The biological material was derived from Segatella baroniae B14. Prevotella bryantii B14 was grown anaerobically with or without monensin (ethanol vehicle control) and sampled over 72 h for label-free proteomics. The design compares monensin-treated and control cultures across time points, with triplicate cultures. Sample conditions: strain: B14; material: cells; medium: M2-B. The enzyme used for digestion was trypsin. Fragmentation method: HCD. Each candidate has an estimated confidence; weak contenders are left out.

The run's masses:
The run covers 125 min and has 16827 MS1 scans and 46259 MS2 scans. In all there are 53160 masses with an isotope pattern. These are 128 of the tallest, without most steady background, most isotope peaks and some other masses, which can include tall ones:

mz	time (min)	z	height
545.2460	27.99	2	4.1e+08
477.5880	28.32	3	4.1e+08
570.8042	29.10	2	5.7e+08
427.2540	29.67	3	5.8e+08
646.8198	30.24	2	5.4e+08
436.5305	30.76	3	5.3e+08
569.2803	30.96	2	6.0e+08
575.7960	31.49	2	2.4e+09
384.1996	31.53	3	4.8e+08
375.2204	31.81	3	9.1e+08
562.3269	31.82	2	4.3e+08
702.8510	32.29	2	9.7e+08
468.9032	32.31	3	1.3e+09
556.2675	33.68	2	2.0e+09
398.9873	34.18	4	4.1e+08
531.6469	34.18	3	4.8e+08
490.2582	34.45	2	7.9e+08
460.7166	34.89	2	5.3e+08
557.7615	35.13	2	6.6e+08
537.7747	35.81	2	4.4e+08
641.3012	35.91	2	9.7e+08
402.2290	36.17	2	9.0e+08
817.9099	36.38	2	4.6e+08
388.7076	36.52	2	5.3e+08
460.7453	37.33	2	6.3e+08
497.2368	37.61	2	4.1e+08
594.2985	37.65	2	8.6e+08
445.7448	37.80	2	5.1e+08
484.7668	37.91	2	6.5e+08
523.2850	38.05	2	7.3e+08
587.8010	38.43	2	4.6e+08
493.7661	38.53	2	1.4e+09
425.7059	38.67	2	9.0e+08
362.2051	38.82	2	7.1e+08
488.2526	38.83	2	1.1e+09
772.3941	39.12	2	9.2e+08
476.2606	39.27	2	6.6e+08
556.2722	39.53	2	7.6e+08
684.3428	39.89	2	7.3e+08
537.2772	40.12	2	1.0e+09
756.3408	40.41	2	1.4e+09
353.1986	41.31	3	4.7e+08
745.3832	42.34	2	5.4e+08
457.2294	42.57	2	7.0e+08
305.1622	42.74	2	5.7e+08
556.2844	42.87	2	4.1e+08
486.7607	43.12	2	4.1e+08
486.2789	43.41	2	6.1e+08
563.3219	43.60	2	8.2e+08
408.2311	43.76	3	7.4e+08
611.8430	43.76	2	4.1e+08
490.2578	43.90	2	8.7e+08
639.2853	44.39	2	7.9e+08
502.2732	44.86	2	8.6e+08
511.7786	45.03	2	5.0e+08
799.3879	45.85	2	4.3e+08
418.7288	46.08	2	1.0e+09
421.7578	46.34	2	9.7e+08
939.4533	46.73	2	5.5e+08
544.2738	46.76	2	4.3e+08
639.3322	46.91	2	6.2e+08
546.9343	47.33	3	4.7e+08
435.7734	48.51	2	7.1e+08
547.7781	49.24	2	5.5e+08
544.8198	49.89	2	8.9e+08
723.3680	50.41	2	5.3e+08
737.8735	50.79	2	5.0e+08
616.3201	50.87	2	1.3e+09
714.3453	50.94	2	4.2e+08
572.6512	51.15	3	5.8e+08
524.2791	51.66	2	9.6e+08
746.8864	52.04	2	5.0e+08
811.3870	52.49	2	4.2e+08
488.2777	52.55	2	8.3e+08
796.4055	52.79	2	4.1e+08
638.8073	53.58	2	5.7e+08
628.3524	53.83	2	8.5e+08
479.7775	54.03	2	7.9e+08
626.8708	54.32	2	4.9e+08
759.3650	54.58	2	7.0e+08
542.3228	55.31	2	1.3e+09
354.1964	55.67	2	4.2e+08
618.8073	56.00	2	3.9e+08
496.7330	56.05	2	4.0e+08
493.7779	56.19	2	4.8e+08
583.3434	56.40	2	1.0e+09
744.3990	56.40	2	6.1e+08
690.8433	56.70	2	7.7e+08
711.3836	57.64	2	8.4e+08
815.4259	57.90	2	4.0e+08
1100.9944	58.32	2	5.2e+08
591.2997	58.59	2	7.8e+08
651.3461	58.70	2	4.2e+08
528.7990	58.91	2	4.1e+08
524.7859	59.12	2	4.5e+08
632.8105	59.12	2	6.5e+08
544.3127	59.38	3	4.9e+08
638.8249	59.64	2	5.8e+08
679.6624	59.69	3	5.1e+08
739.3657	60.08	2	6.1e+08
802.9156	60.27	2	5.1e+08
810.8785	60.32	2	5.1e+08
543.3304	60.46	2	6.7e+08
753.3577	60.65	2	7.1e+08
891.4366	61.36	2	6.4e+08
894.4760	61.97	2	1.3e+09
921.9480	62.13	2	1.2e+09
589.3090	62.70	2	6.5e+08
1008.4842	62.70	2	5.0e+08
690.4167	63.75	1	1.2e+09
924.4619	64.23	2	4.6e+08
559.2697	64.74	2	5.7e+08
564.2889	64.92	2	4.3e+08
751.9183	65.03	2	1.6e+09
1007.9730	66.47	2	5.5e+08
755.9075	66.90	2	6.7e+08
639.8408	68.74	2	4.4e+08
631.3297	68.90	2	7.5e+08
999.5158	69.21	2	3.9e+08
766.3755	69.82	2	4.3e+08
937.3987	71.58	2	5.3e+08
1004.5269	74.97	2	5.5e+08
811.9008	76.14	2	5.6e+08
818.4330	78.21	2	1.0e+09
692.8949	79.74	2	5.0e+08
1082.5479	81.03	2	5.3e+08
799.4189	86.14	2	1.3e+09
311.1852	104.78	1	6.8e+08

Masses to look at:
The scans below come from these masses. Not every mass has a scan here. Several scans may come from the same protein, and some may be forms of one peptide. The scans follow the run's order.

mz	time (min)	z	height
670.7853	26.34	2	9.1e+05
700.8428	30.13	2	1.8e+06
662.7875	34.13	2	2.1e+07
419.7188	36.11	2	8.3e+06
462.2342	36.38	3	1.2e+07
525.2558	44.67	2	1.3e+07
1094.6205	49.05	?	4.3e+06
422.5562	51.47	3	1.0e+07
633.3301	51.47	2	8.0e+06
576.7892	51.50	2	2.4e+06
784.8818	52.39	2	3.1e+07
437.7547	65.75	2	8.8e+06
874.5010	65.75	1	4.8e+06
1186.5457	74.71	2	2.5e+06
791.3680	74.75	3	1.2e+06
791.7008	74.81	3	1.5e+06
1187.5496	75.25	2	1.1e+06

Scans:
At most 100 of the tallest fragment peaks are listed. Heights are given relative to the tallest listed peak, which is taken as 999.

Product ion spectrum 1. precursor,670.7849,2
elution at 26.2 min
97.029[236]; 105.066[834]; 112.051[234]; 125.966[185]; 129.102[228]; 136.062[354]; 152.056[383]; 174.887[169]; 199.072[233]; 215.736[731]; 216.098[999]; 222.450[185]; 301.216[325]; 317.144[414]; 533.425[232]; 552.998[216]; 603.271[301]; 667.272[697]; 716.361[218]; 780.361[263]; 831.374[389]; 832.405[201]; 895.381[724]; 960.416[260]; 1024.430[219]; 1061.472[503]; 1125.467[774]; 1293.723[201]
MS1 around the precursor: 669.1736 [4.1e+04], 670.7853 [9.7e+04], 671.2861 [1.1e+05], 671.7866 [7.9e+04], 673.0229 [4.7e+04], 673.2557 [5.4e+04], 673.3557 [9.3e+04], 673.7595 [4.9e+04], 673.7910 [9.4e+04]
Putative peptide: SQTEDLGDNSM(ox)K
Posterior probability: 90%
From: Uncharacterized protein (PBR_2486, D8DZC6, Segatella baroniae)
Peak annotations: {"216.098": "b2", "1125.467": "y10", "895.381": "y8", "667.272": "y6", "1061.472": "y10-CH4SO", "317.144": "b3", "603.271": "y6-CH4SO", "780.361": "y7", "199.072": "b2-NH3", "129.102": "y1-H2O", "1024.430": "y9", "716.361": "y7-CH4SO"}

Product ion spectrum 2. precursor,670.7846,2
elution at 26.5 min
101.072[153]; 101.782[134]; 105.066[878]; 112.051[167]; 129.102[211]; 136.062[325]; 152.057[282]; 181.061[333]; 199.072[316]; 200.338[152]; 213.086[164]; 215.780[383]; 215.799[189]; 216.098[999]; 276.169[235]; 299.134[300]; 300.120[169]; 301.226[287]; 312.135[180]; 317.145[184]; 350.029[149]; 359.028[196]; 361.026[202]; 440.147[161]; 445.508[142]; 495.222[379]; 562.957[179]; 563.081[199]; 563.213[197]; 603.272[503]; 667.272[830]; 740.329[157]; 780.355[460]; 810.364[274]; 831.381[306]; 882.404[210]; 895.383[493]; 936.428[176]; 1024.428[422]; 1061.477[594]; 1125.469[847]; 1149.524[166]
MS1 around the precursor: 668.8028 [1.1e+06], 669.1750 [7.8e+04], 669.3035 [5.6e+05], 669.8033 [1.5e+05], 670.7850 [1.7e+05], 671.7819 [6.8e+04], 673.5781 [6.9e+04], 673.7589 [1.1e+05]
Same precursor as scan 1 and at about the same time. Shared peaks include scan 1's b2, b3, y6, y7, y8, y9 and y10.
Putative peptide: SQTEDLGDNSM(ox)K
Posterior probability: 99%
From: Uncharacterized protein (PBR_2486, D8DZC6, Segatella baroniae)
Peak annotations: {"216.098": "b2", "1125.469": "y10", "667.272": "y6", "1061.477": "y10-CH4SO", "603.272": "y6-CH4SO", "895.383": "y8", "780.355": "y7", "1024.428": "y9", "495.222": "y4", "199.072": "b2-NH3", "831.381": "y8-CH4SO", "299.134": "b3-H2O", "129.102": "y1-H2O", "317.145": "b3", "300.120": "b3-NH3", "101.072": "imm(Q)"}

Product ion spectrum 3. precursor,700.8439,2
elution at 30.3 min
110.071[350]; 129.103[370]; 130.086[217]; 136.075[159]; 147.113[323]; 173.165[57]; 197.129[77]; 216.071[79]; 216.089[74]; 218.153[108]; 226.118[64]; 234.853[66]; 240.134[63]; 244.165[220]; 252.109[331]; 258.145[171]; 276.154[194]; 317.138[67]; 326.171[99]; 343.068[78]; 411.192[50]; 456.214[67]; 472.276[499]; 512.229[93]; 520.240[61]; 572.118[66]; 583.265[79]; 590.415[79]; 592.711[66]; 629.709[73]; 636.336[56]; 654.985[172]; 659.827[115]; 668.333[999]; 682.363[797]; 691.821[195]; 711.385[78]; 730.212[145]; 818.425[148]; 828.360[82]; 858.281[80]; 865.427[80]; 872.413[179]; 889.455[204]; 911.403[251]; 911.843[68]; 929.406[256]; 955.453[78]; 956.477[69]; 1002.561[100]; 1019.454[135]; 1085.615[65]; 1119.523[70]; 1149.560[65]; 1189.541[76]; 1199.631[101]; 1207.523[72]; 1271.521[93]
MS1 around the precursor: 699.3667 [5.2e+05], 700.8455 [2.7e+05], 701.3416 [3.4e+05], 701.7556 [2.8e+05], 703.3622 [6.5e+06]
Putative peptide: HNM(ox)IASSATPVEK
Posterior probability: 99%
From: Uncharacterized protein (PBR_2486, D8DZC6, Segatella baroniae)
Peak annotations: {"472.276": "y4", "129.103": "y1-H2O", "110.071": "imm(H)", "252.109": "b2", "147.113": "y1", "929.406": "b9", "911.403": "b9-H2O", "130.086": "y1-NH3", "889.455": "y9", "276.154": "y2", "258.145": "y2-H2O", "818.425": "y8", "1199.631": "y12-CH4SO", "1002.561": "y10", "326.171": "PVE internal", "512.229": "b4", "828.360": "b8", "583.265": "b5", "456.214": "b9-H2O^2+", "1149.560": "y11"}

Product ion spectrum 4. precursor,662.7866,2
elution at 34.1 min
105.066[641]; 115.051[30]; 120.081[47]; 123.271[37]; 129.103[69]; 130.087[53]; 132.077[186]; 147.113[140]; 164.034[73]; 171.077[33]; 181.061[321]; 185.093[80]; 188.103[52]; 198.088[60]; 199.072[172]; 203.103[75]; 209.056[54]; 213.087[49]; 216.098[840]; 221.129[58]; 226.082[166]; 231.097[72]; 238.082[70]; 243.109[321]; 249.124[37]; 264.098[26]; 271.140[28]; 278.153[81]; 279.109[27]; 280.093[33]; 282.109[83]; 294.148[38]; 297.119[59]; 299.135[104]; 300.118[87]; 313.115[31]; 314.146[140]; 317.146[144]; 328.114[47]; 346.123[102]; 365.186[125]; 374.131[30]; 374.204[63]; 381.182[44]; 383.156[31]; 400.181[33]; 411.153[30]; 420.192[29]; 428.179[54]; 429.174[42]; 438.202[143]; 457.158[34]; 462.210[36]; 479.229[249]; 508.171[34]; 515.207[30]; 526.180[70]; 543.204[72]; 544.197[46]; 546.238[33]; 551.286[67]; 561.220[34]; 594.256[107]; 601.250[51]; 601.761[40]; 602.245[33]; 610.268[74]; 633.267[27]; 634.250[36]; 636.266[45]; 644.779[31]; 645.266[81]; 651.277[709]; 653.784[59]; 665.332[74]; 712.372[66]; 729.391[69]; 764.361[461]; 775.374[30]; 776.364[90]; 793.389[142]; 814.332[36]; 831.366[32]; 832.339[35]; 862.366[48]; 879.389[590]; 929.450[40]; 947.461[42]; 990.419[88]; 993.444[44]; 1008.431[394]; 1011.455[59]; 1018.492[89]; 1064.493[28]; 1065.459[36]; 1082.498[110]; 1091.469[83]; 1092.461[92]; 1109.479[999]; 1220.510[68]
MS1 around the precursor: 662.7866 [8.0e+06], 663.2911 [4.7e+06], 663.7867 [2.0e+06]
Compared with scan 2, this peptide measures about 16.00 Da lighter. Recurring here: scan 2's b2 and b3. Shifted by that mass: that scan's y4 to 479.229, y6 to 651.277, y7 to 764.361, y8 to 879.389, y9 to 1008.431.
Putative peptide: SQTEDLGDNSMK
Posterior probability: 99%
From: Uncharacterized protein (PBR_2486, D8DZC6, Segatella baroniae)
Peak annotations: {"1109.479": "y10", "216.098": "b2", "651.277": "y6", "879.389": "y8", "764.361": "y7", "1008.431": "y9", "479.229": "y4", "199.072": "b2-NH3", "317.146": "b3", "147.113": "y1", "365.186": "y3", "594.256": "y5", "299.135": "b3-H2O", "346.123": "TED internal", "1092.461": "y10-NH3", "990.419": "y9-H2O", "300.118": "b3-NH3", "1091.469": "y10-H2O", "278.153": "y2", "203.103": "TE-CO internal", "610.268": "y11-H2O^2+", "543.204": "b5-H2O", "231.097": "TE internal", "129.103": "y1-H2O", "1220.510": "y11-NH3", "198.088": "b2-H2O", "653.784": "prec-H2O^2+", "428.179": "b4-H2O", "130.087": "y1-NH3", "188.103": "a2", "213.087": "TE-H2O internal", "862.366": "y8-NH3", "328.114": "TED-H2O internal", "634.250": "y6-NH3", "561.220": "b5", "400.181": "LGDN internal", "546.238": "y10-H2O^2+", "374.131": "GDNS internal", "633.267": "y6-H2O"}

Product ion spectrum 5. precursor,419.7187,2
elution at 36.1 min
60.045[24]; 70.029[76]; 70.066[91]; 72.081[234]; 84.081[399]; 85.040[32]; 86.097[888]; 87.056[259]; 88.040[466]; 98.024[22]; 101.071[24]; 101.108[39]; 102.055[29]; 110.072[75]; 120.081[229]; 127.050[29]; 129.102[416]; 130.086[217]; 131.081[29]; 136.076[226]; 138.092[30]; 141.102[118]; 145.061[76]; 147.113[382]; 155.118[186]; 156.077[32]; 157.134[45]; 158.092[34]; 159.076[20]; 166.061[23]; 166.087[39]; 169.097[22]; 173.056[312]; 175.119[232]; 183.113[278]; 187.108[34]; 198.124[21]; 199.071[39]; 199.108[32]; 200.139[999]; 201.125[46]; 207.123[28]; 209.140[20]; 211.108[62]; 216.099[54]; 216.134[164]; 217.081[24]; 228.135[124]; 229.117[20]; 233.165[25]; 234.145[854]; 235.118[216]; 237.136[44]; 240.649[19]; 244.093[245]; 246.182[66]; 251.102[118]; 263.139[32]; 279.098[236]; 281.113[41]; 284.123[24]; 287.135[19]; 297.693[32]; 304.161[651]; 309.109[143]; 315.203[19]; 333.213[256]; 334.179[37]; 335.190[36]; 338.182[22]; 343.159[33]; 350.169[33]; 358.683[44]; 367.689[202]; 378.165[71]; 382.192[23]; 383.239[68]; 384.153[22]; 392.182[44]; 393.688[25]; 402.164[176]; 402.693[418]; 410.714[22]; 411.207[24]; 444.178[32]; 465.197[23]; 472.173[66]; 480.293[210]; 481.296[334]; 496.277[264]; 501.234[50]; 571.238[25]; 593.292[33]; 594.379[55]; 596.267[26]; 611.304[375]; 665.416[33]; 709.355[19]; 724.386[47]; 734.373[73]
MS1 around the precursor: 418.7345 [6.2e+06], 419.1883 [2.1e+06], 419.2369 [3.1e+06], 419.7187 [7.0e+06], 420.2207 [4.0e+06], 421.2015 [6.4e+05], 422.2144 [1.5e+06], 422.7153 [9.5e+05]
Putative peptide: NLDYVSK
Posterior probability: 99%
From: Uncharacterized protein (PBR_2486, D8DZC6, Segatella baroniae)
Peak annotations: {"200.139": "a2", "86.097": "imm(L/I)", "234.145": "y2", "88.040": "imm(D)", "129.102": "y1-H2O", "84.081": "imm(K-NH3)", "147.113": "y1", "611.304": "y5", "496.277": "y4", "87.056": "a1", "333.213": "y3", "279.098": "DY internal", "72.081": "imm(V)", "136.076": "imm(Y)", "130.086": "y1-NH3", "216.134": "y2-H2O", "228.135": "b2", "251.102": "DY-CO internal", "378.165": "DYV internal", "211.108": "b2-NH3", "724.386": "y6", "201.125": "LD-CO internal", "392.182": "LDY internal", "101.108": "imm(K)", "187.108": "VS internal", "343.159": "b3", "350.169": "YVS internal", "593.292": "y5-H2O", "263.139": "YV internal", "60.045": "imm(S)", "411.207": "prec-NH3^2+", "465.197": "DYVS internal", "410.714": "prec-H2O^2+", "169.097": "VS-H2O internal", "229.117": "LD internal", "315.203": "y3-H2O"}

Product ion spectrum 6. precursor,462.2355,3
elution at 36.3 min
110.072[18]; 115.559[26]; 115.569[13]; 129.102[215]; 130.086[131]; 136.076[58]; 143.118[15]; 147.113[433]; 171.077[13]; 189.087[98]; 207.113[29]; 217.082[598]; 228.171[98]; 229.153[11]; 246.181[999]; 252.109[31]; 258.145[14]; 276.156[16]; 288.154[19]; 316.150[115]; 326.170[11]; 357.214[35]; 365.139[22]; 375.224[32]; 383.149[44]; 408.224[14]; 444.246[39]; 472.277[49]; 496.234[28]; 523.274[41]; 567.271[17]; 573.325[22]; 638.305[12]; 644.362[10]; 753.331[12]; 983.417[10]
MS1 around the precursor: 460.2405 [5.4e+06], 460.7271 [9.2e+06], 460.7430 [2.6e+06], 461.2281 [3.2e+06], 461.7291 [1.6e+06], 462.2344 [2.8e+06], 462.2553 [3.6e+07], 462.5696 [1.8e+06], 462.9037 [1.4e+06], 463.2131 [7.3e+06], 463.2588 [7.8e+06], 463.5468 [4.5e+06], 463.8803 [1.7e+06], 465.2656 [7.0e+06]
Relative to scan 3, this peptide measures about 15.99 Da lighter. The peaks in common include that scan's b2, y1, y2 and y4. Moved by the same mass: that scan's b4 to 496.234, b5 to 567.271.
Putative peptide: HNMIASSATPVEK
Posterior probability: 99%
From: Uncharacterized protein (PBR_2486, D8DZC6, Segatella baroniae)
Peak annotations: {"147.113": "y1", "129.102": "y1-H2O", "130.086": "y1-NH3", "472.277": "y4", "383.149": "b3", "357.214": "y3-H2O", "375.224": "y3", "252.109": "b2", "496.234": "b4", "365.139": "b3-H2O", "573.325": "y5", "110.072": "imm(H)", "567.271": "b5", "276.156": "y2", "258.145": "y2-H2O", "326.170": "PVE internal", "644.362": "y6"}
Likely co-fragmented peptide: AYGITEDDPNHR/3 at m/z 463.21, with y4 523.274, y5 638.305, y6 753.331, y8 983.417

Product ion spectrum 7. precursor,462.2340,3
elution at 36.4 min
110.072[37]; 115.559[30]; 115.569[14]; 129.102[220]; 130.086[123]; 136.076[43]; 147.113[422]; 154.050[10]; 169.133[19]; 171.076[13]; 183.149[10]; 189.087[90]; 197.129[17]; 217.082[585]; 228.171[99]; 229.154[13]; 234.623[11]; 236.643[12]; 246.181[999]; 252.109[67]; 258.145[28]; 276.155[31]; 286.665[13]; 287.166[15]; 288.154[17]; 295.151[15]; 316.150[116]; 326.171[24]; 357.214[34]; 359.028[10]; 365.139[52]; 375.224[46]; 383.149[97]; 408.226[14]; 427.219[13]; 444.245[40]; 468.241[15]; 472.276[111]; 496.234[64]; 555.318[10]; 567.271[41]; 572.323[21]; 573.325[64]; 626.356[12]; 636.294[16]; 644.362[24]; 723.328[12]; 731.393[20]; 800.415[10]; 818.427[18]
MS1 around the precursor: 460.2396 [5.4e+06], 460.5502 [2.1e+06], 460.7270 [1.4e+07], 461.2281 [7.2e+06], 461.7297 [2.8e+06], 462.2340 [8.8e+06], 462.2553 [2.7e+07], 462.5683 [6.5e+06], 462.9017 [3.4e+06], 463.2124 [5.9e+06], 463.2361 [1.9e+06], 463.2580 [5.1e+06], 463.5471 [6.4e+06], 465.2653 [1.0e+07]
Same precursor as scan 6 and at about the same time. Recurring here: that scan's b4, b5, y1, y2, y3, y4, y5 and y6.
Putative peptide: HNMIASSATPVEK
Posterior probability: 99%
From: Uncharacterized protein (PBR_2486, D8DZC6, Segatella baroniae)
Peak annotations: {"147.113": "y1", "129.102": "y1-H2O", "130.086": "y1-NH3", "472.276": "y4", "383.149": "b3", "252.109": "b2", "496.234": "b4", "573.325": "y5", "365.139": "b3-H2O", "375.224": "y3", "567.271": "b5", "110.072": "imm(H)", "357.214": "y3-H2O", "276.155": "y2", "258.145": "y2-H2O", "644.362": "y6", "326.171": "PVE internal", "731.393": "y7", "818.427": "y8", "636.294": "b6-H2O", "287.166": "y5^2+", "468.241": "a4", "427.219": "TPVE internal", "236.643": "y4^2+", "723.328": "b7-H2O", "626.356": "y6-H2O", "800.415": "y8-H2O", "555.318": "y5-H2O"}

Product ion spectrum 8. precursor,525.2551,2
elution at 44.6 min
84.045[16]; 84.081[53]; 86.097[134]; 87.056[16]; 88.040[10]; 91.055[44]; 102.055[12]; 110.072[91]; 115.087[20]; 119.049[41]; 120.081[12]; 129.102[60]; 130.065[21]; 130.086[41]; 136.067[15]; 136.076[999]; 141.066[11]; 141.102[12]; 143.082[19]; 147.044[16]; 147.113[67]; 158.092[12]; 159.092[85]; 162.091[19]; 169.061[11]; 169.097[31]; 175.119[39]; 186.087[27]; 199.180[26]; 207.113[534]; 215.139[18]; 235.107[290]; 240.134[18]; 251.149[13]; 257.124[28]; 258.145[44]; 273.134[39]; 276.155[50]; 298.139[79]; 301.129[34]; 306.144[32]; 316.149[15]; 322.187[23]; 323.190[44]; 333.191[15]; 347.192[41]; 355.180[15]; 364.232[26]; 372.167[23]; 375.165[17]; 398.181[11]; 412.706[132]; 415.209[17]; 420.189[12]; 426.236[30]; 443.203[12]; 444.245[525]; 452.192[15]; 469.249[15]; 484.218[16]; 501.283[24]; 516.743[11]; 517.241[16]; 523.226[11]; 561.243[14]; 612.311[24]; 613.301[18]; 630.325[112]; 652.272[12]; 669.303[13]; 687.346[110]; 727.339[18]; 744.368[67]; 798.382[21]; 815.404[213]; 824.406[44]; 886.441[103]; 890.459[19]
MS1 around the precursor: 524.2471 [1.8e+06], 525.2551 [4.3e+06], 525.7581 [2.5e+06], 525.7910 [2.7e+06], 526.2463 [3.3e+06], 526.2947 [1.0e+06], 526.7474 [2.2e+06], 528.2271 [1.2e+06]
Putative peptide: YAANWPAEK
Posterior probability: 99%
From: Uncharacterized protein (PBR_2486, D8DZC6, Segatella baroniae)
Peak annotations: {"136.076": "imm(Y)", "207.113": "a2", "444.245": "y4", "235.107": "b2", "815.404": "y7", "630.325": "y5", "886.441": "y8", "159.092": "imm(W)", "298.139": "PAE internal", "744.368": "y6", "147.113": "y1", "129.102": "y1-H2O", "84.081": "imm(K-NH3)", "276.155": "y2", "258.145": "y2-H2O", "130.086": "y1-NH3", "347.192": "y3", "273.134": "NW-CO internal", "301.129": "NW internal", "306.144": "b3", "169.097": "PA internal", "426.236": "y4-H2O", "257.124": "AAN internal", "186.087": "AN internal", "612.311": "y5-H2O", "372.167": "ANW internal", "798.382": "y7-NH3", "115.087": "AA-CO internal", "143.082": "AA internal", "613.301": "y5-NH3", "727.339": "y6-NH3", "84.045": "imm(E-H2O)", "87.056": "imm(N)", "484.218": "WPAE internal", "102.055": "imm(E)", "141.102": "PA-CO internal", "420.189": "b4", "158.092": "AN-CO internal", "443.203": "AANW internal", "398.181": "NWP internal", "516.743": "prec-NH3^2+"}

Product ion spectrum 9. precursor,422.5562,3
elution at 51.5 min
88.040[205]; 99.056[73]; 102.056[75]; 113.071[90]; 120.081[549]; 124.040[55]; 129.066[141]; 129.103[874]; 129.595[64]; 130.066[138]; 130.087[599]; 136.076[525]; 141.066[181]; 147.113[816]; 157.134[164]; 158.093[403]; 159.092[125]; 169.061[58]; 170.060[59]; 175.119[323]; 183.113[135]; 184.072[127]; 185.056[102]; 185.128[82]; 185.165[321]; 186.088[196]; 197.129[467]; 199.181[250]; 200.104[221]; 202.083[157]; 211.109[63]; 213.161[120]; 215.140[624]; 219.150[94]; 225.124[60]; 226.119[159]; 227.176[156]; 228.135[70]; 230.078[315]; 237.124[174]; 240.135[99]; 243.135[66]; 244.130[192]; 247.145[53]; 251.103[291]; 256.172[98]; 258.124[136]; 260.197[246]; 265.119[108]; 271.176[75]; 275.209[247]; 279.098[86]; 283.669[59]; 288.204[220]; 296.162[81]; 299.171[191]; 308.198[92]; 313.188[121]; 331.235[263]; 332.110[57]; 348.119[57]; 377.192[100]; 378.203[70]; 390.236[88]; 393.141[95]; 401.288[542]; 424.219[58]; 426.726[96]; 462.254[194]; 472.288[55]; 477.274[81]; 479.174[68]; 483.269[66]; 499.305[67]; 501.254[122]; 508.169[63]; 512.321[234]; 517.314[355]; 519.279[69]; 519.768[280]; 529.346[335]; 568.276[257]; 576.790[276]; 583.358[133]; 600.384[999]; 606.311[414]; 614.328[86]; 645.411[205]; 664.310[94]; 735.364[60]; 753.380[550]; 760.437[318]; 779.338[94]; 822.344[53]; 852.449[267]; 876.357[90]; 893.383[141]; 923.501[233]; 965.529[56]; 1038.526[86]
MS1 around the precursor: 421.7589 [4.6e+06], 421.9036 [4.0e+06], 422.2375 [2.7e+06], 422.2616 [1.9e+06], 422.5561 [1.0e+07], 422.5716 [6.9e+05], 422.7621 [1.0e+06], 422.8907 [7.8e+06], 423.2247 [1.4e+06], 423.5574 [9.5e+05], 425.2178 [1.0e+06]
Putative peptide: INDYDKWAIK
Posterior probability: 99%
From: Uncharacterized protein (PBR_2486, D8DZC6, Segatella baroniae)
Peak annotations: {"129.103": "y1-H2O", "147.113": "y1", "130.087": "y1-NH3", "136.076": "imm(Y)", "517.314": "y4", "760.437": "y6", "519.768": "y8^2+", "576.790": "y9^2+", "331.235": "y3", "568.276": "y9-NH3^2+", "260.197": "y2", "923.501": "y7", "88.040": "imm(D)", "645.411": "y5", "462.254": "y7^2+", "159.092": "imm(W)", "393.141": "NDY internal", "1038.526": "y8", "228.135": "b2", "499.305": "y4-H2O", "211.109": "b2-NH3", "508.169": "NDYD internal"}
Likely co-fragmented peptide: NAIIVFSEDKK/3 at m/z 421.90, with b2 186.088, y2 275.209, b3 299.171, y3 390.236, y4 519.279, y5 606.311, y6 753.380, y7 852.449, y8 965.529

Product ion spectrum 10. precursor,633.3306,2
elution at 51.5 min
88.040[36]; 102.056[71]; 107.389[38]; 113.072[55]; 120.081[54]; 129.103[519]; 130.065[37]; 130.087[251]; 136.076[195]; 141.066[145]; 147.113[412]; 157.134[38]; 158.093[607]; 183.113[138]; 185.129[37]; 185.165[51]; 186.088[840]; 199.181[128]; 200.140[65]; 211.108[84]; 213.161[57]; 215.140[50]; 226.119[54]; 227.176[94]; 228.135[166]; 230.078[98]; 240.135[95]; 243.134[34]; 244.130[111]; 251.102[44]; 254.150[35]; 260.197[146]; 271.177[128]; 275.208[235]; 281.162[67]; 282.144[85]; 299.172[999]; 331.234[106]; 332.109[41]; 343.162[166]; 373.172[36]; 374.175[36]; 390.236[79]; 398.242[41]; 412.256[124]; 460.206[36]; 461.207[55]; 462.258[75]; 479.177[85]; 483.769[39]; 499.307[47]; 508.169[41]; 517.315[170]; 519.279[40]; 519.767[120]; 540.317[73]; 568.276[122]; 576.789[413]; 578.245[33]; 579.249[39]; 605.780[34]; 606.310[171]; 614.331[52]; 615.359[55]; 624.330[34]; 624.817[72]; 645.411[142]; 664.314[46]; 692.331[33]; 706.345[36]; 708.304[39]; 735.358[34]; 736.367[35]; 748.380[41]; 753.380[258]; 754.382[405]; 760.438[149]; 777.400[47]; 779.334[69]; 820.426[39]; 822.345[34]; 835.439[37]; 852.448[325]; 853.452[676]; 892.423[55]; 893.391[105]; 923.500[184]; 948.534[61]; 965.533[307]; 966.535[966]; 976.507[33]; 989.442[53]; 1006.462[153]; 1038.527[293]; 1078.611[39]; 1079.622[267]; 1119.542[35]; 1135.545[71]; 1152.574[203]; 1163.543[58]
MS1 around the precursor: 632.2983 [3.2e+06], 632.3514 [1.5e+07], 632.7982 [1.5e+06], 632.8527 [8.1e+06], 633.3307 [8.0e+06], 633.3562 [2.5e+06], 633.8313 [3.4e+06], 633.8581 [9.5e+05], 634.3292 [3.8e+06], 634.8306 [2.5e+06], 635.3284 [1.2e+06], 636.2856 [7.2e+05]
Same neutral mass as scan 9, at another charge and at about the same time. Recurring here: scan 9's y4, y5, y6, y7, y7^2+, y8, y8^2+ and y9^2+.
Putative peptide: INDYDKWAIK
Posterior probability: 99%
From: Uncharacterized protein (PBR_2486, D8DZC6, Segatella baroniae)
Peak annotations: {"129.103": "y1-H2O", "576.789": "y9^2+", "147.113": "y1", "1038.527": "y8", "130.087": "y1-NH3", "1152.574": "y9", "136.076": "imm(Y)", "923.500": "y7", "517.315": "y4", "343.162": "b3", "228.135": "b2", "1006.462": "b8", "760.438": "y6", "260.197": "y2", "645.411": "y5", "568.276": "y9-NH3^2+", "519.767": "y8^2+", "331.234": "y3", "211.108": "b2-NH3", "462.258": "y7^2+", "624.817": "prec-NH3^2+", "1135.545": "y9-NH3", "200.140": "a2", "989.442": "b8-NH3", "499.307": "y4-H2O", "508.169": "NDYD internal", "88.040": "imm(D)", "1119.542": "b9", "624.330": "prec-H2O^2+"}
Likely co-fragmented peptide: NAIIVFSEDKK/2 at m/z 632.35, with b2 186.088, y2 275.208, b3 299.172, y3 390.236, b4 412.256, y4 519.279, y5 606.310, y6 753.380, y7 852.448, y8 965.533, y9 1078.611

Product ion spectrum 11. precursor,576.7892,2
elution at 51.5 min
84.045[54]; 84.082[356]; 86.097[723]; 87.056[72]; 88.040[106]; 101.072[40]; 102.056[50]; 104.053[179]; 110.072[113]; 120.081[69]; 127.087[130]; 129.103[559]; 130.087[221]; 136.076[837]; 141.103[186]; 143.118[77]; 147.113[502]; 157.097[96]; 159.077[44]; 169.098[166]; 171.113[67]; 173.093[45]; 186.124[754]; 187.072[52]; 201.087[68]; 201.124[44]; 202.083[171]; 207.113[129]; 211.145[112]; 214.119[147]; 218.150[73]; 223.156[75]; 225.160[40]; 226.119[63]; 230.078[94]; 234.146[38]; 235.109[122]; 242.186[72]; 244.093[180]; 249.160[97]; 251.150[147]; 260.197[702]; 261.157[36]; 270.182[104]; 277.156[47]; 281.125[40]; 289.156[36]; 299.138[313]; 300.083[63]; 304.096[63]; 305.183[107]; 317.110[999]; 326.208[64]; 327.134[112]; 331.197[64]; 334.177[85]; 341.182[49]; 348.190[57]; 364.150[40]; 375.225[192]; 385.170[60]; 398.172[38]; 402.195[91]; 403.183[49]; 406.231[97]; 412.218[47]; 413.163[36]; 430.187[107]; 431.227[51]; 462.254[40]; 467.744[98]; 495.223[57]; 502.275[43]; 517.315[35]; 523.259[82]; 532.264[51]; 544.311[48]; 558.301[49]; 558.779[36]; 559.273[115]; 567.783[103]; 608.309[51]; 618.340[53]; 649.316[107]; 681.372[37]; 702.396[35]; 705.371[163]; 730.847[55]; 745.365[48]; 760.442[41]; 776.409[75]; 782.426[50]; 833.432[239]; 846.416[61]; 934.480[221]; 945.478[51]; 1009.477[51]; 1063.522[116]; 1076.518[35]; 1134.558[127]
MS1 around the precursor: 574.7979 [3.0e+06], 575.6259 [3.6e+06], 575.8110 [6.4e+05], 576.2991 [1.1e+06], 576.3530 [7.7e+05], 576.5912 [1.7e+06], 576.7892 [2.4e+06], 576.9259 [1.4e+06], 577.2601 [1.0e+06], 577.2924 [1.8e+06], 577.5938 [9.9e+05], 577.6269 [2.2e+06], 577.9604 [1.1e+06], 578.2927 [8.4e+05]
Compared with scan 10, the neutral mass is about 113.08 Da lighter. The peaks in common include scan 10's y1, y2, y4, y6 and y7^2+. Moved by the same mass: that scan's b3 to 230.078 (b2 here).
Putative peptide: NDYDKWAIK
Posterior probability: 98%
From: Uncharacterized protein (PBR_2486, D8DZC6, Segatella baroniae)
Peak annotations: {"136.076": "imm(Y)", "86.097": "imm(L/I)", "260.197": "y2", "129.103": "y1-H2O", "147.113": "y1", "84.082": "imm(K-NH3)", "130.087": "y1-NH3", "202.083": "a2", "88.040": "imm(D)", "567.783": "prec-H2O^2+", "230.078": "b2", "242.186": "y2-H2O", "87.056": "a1", "495.223": "b8-NH3^2+", "760.442": "y6", "462.254": "y7^2+", "517.315": "y4"}

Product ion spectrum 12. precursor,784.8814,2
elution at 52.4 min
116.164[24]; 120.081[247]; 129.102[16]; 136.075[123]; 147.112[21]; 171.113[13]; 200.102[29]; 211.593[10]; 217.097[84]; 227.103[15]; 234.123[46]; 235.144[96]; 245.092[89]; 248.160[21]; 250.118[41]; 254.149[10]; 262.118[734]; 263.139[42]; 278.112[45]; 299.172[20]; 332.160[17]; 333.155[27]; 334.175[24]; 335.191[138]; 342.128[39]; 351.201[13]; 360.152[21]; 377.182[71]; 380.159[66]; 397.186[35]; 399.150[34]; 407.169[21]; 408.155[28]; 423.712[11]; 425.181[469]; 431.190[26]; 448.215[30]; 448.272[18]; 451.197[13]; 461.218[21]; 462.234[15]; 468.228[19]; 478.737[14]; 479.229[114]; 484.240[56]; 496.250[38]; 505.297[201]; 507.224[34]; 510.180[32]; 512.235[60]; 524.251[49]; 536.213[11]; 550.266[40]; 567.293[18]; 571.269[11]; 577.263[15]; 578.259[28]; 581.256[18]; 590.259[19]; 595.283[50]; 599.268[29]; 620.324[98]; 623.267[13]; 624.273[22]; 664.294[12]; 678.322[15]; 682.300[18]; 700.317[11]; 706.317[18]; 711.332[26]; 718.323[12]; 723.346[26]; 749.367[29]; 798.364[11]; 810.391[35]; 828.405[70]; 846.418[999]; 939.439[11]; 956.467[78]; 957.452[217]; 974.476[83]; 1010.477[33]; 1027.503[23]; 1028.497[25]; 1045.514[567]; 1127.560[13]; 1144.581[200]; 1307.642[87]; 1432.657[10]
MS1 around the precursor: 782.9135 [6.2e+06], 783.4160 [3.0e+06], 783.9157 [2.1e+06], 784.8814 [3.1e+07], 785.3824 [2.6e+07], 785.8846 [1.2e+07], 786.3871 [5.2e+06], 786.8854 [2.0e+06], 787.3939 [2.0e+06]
Putative peptide: FNYVAQPEDGISTK
Posterior probability: 99%
From: Uncharacterized protein (PBR_2486, D8DZC6, Segatella baroniae)
Peak annotations: {"846.418": "y8", "262.118": "b2", "1045.514": "y10", "425.181": "b3", "120.081": "imm(F)", "957.452": "y9-NH3", "505.297": "y5", "1144.581": "y11", "335.191": "y3", "136.075": "imm(Y)", "479.229": "y9-NH3^2+", "620.324": "y6", "235.144": "YV-CO internal", "245.092": "b2-NH3", "1307.642": "y12", "974.476": "y9", "956.467": "y9-H2O", "377.182": "NYV internal", "828.405": "y8-H2O", "512.235": "PEDGI internal", "595.283": "b5", "524.251": "b4", "234.123": "a2", "278.112": "NY internal", "263.139": "YV internal", "250.118": "NY-CO internal", "342.128": "PED internal", "397.186": "a3", "507.224": "b4-NH3", "399.150": "PEDG internal", "448.215": "NYVA internal", "599.268": "PEDGIS internal", "200.102": "AQ internal", "749.367": "y7", "408.155": "b3-NH3", "578.259": "b5-NH3", "723.346": "b6", "334.175": "YVA internal", "1027.503": "y10-H2O", "248.160": "y2", "407.169": "b3-H2O", "147.112": "y1", "299.172": "VAQ internal", "448.272": "y4", "567.293": "a5", "706.317": "b6-NH3", "129.102": "y1-H2O", "227.103": "PE internal", "462.234": "YVAQ internal", "478.737": "y9-H2O^2+", "171.113": "VA internal", "1127.560": "y11-NH3", "423.712": "y8^2+"}

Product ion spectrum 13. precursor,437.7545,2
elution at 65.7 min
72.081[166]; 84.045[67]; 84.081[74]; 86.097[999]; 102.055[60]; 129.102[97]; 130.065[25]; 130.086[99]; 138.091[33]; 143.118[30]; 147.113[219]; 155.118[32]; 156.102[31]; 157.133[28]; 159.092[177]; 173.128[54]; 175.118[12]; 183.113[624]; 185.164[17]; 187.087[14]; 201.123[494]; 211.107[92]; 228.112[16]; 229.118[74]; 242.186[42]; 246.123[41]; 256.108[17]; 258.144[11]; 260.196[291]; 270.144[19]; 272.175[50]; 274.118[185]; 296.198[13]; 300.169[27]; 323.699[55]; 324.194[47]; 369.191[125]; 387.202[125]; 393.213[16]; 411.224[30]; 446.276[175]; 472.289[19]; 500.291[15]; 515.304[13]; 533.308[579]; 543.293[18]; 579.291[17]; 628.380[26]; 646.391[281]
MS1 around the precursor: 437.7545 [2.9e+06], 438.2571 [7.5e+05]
Putative peptide: EVLSWLK
Posterior probability: 99%
From: Uncharacterized protein (PBR_2486, D8DZC6, Segatella baroniae)
Peak annotations: {"86.097": "imm(L/I)", "533.308": "y4", "201.123": "a2", "260.196": "y2", "646.391": "y5", "147.113": "y1", "274.118": "SW internal", "159.092": "imm(W)", "446.276": "y3", "72.081": "imm(V)", "387.202": "LSW internal", "369.191": "LSW-H2O internal", "130.086": "y1-NH3", "129.102": "y1-H2O", "211.107": "b2-H2O", "229.118": "b2", "84.081": "imm(K-NH3)", "84.045": "imm(E-H2O)", "102.055": "a1", "323.699": "y5^2+", "272.175": "WL-CO internal", "324.194": "b3-H2O", "242.186": "y2-H2O", "246.123": "SW-CO internal", "411.224": "b4-H2O", "300.169": "WL internal", "628.380": "y5-H2O", "256.108": "SW-H2O internal"}

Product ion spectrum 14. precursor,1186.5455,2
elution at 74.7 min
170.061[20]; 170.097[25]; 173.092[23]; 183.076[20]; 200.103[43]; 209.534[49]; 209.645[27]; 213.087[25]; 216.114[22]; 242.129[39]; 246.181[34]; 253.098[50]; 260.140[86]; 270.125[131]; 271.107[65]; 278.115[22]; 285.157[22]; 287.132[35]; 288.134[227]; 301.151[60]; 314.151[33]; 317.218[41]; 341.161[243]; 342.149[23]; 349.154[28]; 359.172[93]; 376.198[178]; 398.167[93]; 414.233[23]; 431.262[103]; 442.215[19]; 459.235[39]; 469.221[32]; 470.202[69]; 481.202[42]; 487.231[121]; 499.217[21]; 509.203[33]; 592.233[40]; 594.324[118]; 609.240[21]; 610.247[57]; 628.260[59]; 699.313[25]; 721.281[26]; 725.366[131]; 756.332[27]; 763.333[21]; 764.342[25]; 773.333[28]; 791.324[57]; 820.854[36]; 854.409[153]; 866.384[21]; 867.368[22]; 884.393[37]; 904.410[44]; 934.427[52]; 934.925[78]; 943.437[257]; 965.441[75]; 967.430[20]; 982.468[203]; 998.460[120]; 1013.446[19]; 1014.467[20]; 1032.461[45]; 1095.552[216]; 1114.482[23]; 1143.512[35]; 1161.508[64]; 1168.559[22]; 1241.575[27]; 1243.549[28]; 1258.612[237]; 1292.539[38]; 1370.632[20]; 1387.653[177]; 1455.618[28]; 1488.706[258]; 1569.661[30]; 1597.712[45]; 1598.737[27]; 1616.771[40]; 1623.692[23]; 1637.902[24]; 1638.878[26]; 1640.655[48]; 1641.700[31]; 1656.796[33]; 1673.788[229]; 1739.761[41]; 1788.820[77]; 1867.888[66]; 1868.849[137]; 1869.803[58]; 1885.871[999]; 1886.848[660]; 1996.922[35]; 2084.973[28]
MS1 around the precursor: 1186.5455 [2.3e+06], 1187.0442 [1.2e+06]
Putative peptide: WTAQPDGQTEYLQEMYNAVK
Posterior probability: 99%
From: Uncharacterized protein (PBR_2486, D8DZC6, Segatella baroniae)
Peak annotations: {"1885.871": "y16", "1488.706": "y12", "943.437": "y16^2+", "341.161": "b3-H2O", "1258.612": "y10", "1673.788": "y14", "288.134": "b2", "1095.552": "y9", "982.468": "y8", "1387.653": "y11", "854.409": "y7", "1868.849": "y16-NH3", "270.125": "b2-H2O", "725.366": "y6", "487.231": "b4", "998.460": "y17-H2O^2+", "594.324": "y5", "431.262": "y4", "398.167": "QPDG internal", "359.172": "b3", "260.140": "a2", "934.925": "y16-NH3^2+", "1788.820": "y15", "965.441": "y8-NH3", "470.202": "b4-NH3", "301.151": "TAQ internal", "628.260": "PDGQTE internal", "934.427": "y16-H2O^2+", "200.103": "AQ internal", "317.218": "y3", "1616.771": "y13", "459.235": "a4", "884.393": "b8", "246.181": "y2", "469.221": "b4-H2O", "349.154": "YNA internal", "2084.973": "y18", "756.332": "b7", "213.087": "PD internal", "699.313": "b6", "414.233": "y4-NH3", "1114.482": "b10", "173.092": "TA internal", "285.157": "NAV internal", "278.115": "YN internal", "867.368": "b8-NH3", "499.217": "PDGQT internal", "866.384": "b8-H2O", "967.430": "b9-H2O", "1370.632": "y11-NH3"}

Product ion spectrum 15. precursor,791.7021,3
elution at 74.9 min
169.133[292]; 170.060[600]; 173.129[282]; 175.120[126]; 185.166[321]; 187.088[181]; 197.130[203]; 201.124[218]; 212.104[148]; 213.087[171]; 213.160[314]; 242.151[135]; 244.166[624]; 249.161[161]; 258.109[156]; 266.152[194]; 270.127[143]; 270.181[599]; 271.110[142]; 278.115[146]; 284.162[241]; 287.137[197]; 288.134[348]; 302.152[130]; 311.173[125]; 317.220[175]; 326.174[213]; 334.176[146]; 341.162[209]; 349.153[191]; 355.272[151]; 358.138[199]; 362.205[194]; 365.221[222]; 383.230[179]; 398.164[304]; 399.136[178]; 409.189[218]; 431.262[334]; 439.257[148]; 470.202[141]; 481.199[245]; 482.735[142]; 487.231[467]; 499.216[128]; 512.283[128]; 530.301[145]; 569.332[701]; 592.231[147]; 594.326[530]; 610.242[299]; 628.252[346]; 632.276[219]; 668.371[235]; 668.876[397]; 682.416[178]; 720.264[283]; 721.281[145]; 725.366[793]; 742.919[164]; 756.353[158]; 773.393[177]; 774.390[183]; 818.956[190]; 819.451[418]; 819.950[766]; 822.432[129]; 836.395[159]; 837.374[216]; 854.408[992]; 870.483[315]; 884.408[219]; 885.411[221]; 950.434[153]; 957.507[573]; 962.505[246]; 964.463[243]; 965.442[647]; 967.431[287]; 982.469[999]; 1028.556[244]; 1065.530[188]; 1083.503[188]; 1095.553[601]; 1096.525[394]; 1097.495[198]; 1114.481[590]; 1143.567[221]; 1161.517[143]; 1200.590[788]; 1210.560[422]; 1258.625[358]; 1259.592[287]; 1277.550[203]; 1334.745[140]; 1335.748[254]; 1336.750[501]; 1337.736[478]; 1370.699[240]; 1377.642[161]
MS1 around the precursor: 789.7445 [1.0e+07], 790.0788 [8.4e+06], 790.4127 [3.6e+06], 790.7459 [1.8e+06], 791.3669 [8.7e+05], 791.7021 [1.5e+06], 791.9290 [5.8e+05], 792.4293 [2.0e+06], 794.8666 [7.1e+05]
Putative peptide: WTAQPDGQTEYLQEMYNAVK picked at isotope +1
Posterior probability: 99%
From: Uncharacterized protein (PBR_2486, D8DZC6, Segatella baroniae)
Peak annotations: {"982.469": "y8", "854.408": "y7", "725.366": "y6", "965.442": "y8-NH3", "1095.553": "y9", "1114.481": "b10", "594.326": "y5", "487.231": "b4", "1258.625": "y10", "288.134": "b2", "431.262": "y4", "967.431": "b9-H2O", "964.463": "y8-H2O", "837.374": "y7-NH3", "341.162": "b3-H2O", "1277.550": "b11", "287.137": "GQT internal", "349.153": "YNA internal", "317.220": "y3", "836.395": "y7-H2O", "270.127": "b2-H2O", "482.735": "y8-H2O^2+", "470.202": "b4-NH3", "499.216": "PDGQT internal"}

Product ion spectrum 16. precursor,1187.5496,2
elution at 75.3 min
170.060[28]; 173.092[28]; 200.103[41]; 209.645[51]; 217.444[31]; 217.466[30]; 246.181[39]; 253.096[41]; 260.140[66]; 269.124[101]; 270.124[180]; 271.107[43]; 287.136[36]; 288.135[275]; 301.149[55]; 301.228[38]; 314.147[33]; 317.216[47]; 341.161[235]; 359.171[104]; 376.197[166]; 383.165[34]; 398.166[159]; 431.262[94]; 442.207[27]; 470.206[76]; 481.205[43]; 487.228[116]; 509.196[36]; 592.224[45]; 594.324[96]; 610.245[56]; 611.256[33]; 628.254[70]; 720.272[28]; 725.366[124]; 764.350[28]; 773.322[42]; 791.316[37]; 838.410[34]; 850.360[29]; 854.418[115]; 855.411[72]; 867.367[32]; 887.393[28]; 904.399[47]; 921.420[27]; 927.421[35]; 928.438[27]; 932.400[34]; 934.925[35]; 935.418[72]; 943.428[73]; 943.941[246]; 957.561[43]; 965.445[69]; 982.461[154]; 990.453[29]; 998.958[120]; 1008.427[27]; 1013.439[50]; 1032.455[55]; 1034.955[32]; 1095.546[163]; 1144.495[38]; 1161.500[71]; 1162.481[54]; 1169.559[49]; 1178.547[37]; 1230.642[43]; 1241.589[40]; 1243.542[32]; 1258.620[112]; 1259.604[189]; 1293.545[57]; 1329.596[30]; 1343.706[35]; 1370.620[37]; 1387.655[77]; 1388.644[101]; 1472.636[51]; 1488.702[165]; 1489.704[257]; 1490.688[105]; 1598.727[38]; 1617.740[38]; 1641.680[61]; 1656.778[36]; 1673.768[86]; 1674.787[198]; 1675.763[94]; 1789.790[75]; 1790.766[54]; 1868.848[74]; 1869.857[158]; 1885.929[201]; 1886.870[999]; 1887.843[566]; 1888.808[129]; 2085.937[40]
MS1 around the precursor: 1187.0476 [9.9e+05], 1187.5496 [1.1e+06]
Putative peptide: WTAQPDGQ(deam)TEYLQEMYNAVK picked at isotope +1
Posterior probability: 90%
From: Uncharacterized protein (PBR_2486, D8DZC6, Segatella baroniae)
Peak annotations: {"1886.870": "y16", "288.135": "b2", "1489.704": "y12 M+1", "943.941": "y16^2+", "341.161": "b3-H2O", "1674.787": "y14", "270.124": "b2-H2O", "1488.702": "y12", "1095.546": "y9", "398.166": "QPDG internal", "1869.857": "y16-H2O M+1", "982.461": "y8", "725.366": "y6", "998.958": "y17-H2O^2+", "487.228": "b4", "854.418": "y7", "1258.620": "y10", "359.171": "b3", "594.324": "y5", "431.262": "y4", "1387.655": "y11", "470.206": "b4-NH3", "1789.790": "y15", "1868.848": "y16-H2O", "935.418": "y16-NH3^2+", "965.445": "y8-NH3", "260.140": "a2", "301.149": "TAQ internal", "317.216": "y3", "200.103": "AQ internal", "2085.937": "y18", "1241.589": "y10-NH3", "246.181": "y2", "1617.740": "y13", "1370.620": "y11-NH3", "1656.778": "y14-H2O", "934.925": "y16-H2O^2+", "1034.955": "y18-NH3^2+", "867.367": "b8-H2O", "173.092": "TA internal"}

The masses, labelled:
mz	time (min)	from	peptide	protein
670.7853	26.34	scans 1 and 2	SQTEDLGDNSM(ox)K	Uncharacterized protein (D8DZC6)
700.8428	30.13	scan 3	HNM(ox)IASSATPVEK	Uncharacterized protein (D8DZC6)
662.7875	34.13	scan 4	SQTEDLGDNSMK	Uncharacterized protein (D8DZC6)
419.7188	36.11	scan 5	NLDYVSK	Uncharacterized protein (D8DZC6)
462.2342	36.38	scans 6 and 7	HNMIASSATPVEK	Uncharacterized protein (D8DZC6)
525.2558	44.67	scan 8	YAANWPAEK	Uncharacterized protein (D8DZC6)
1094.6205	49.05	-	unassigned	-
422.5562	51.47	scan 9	INDYDKWAIK	Uncharacterized protein (D8DZC6)
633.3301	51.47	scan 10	INDYDKWAIK	Uncharacterized protein (D8DZC6)
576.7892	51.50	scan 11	NDYDKWAIK	Uncharacterized protein (D8DZC6)
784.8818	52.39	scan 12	FNYVAQPEDGISTK	Uncharacterized protein (D8DZC6)
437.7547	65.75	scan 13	EVLSWLK	Uncharacterized protein (D8DZC6)
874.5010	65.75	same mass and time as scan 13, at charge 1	EVLSWLK	Uncharacterized protein (D8DZC6)
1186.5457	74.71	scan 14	WTAQPDGQTEYLQEMYNAVK	Uncharacterized protein (D8DZC6)
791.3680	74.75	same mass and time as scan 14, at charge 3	WTAQPDGQTEYLQEMYNAVK	Uncharacterized protein (D8DZC6)
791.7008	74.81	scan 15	WTAQPDGQTEYLQEMYNAVK picked at isotope +1	Uncharacterized protein (D8DZC6)
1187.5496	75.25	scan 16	WTAQPDGQ(deam)TEYLQEMYNAVK picked at isotope +1	Uncharacterized protein (D8DZC6)

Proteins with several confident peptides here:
- Scans 1, 2, 3, 4, 5, 6, 7, 8, 9, 10, 11, 12, 13, 14, 15 and 16: 9 peptides of Uncharacterized protein (PBR_2486, D8DZC6, Segatella baroniae). These scans cover residues 467-479, 501-514, 520-529, 576-587, 606-625, 643-658 and 663-669 of its 835 residues.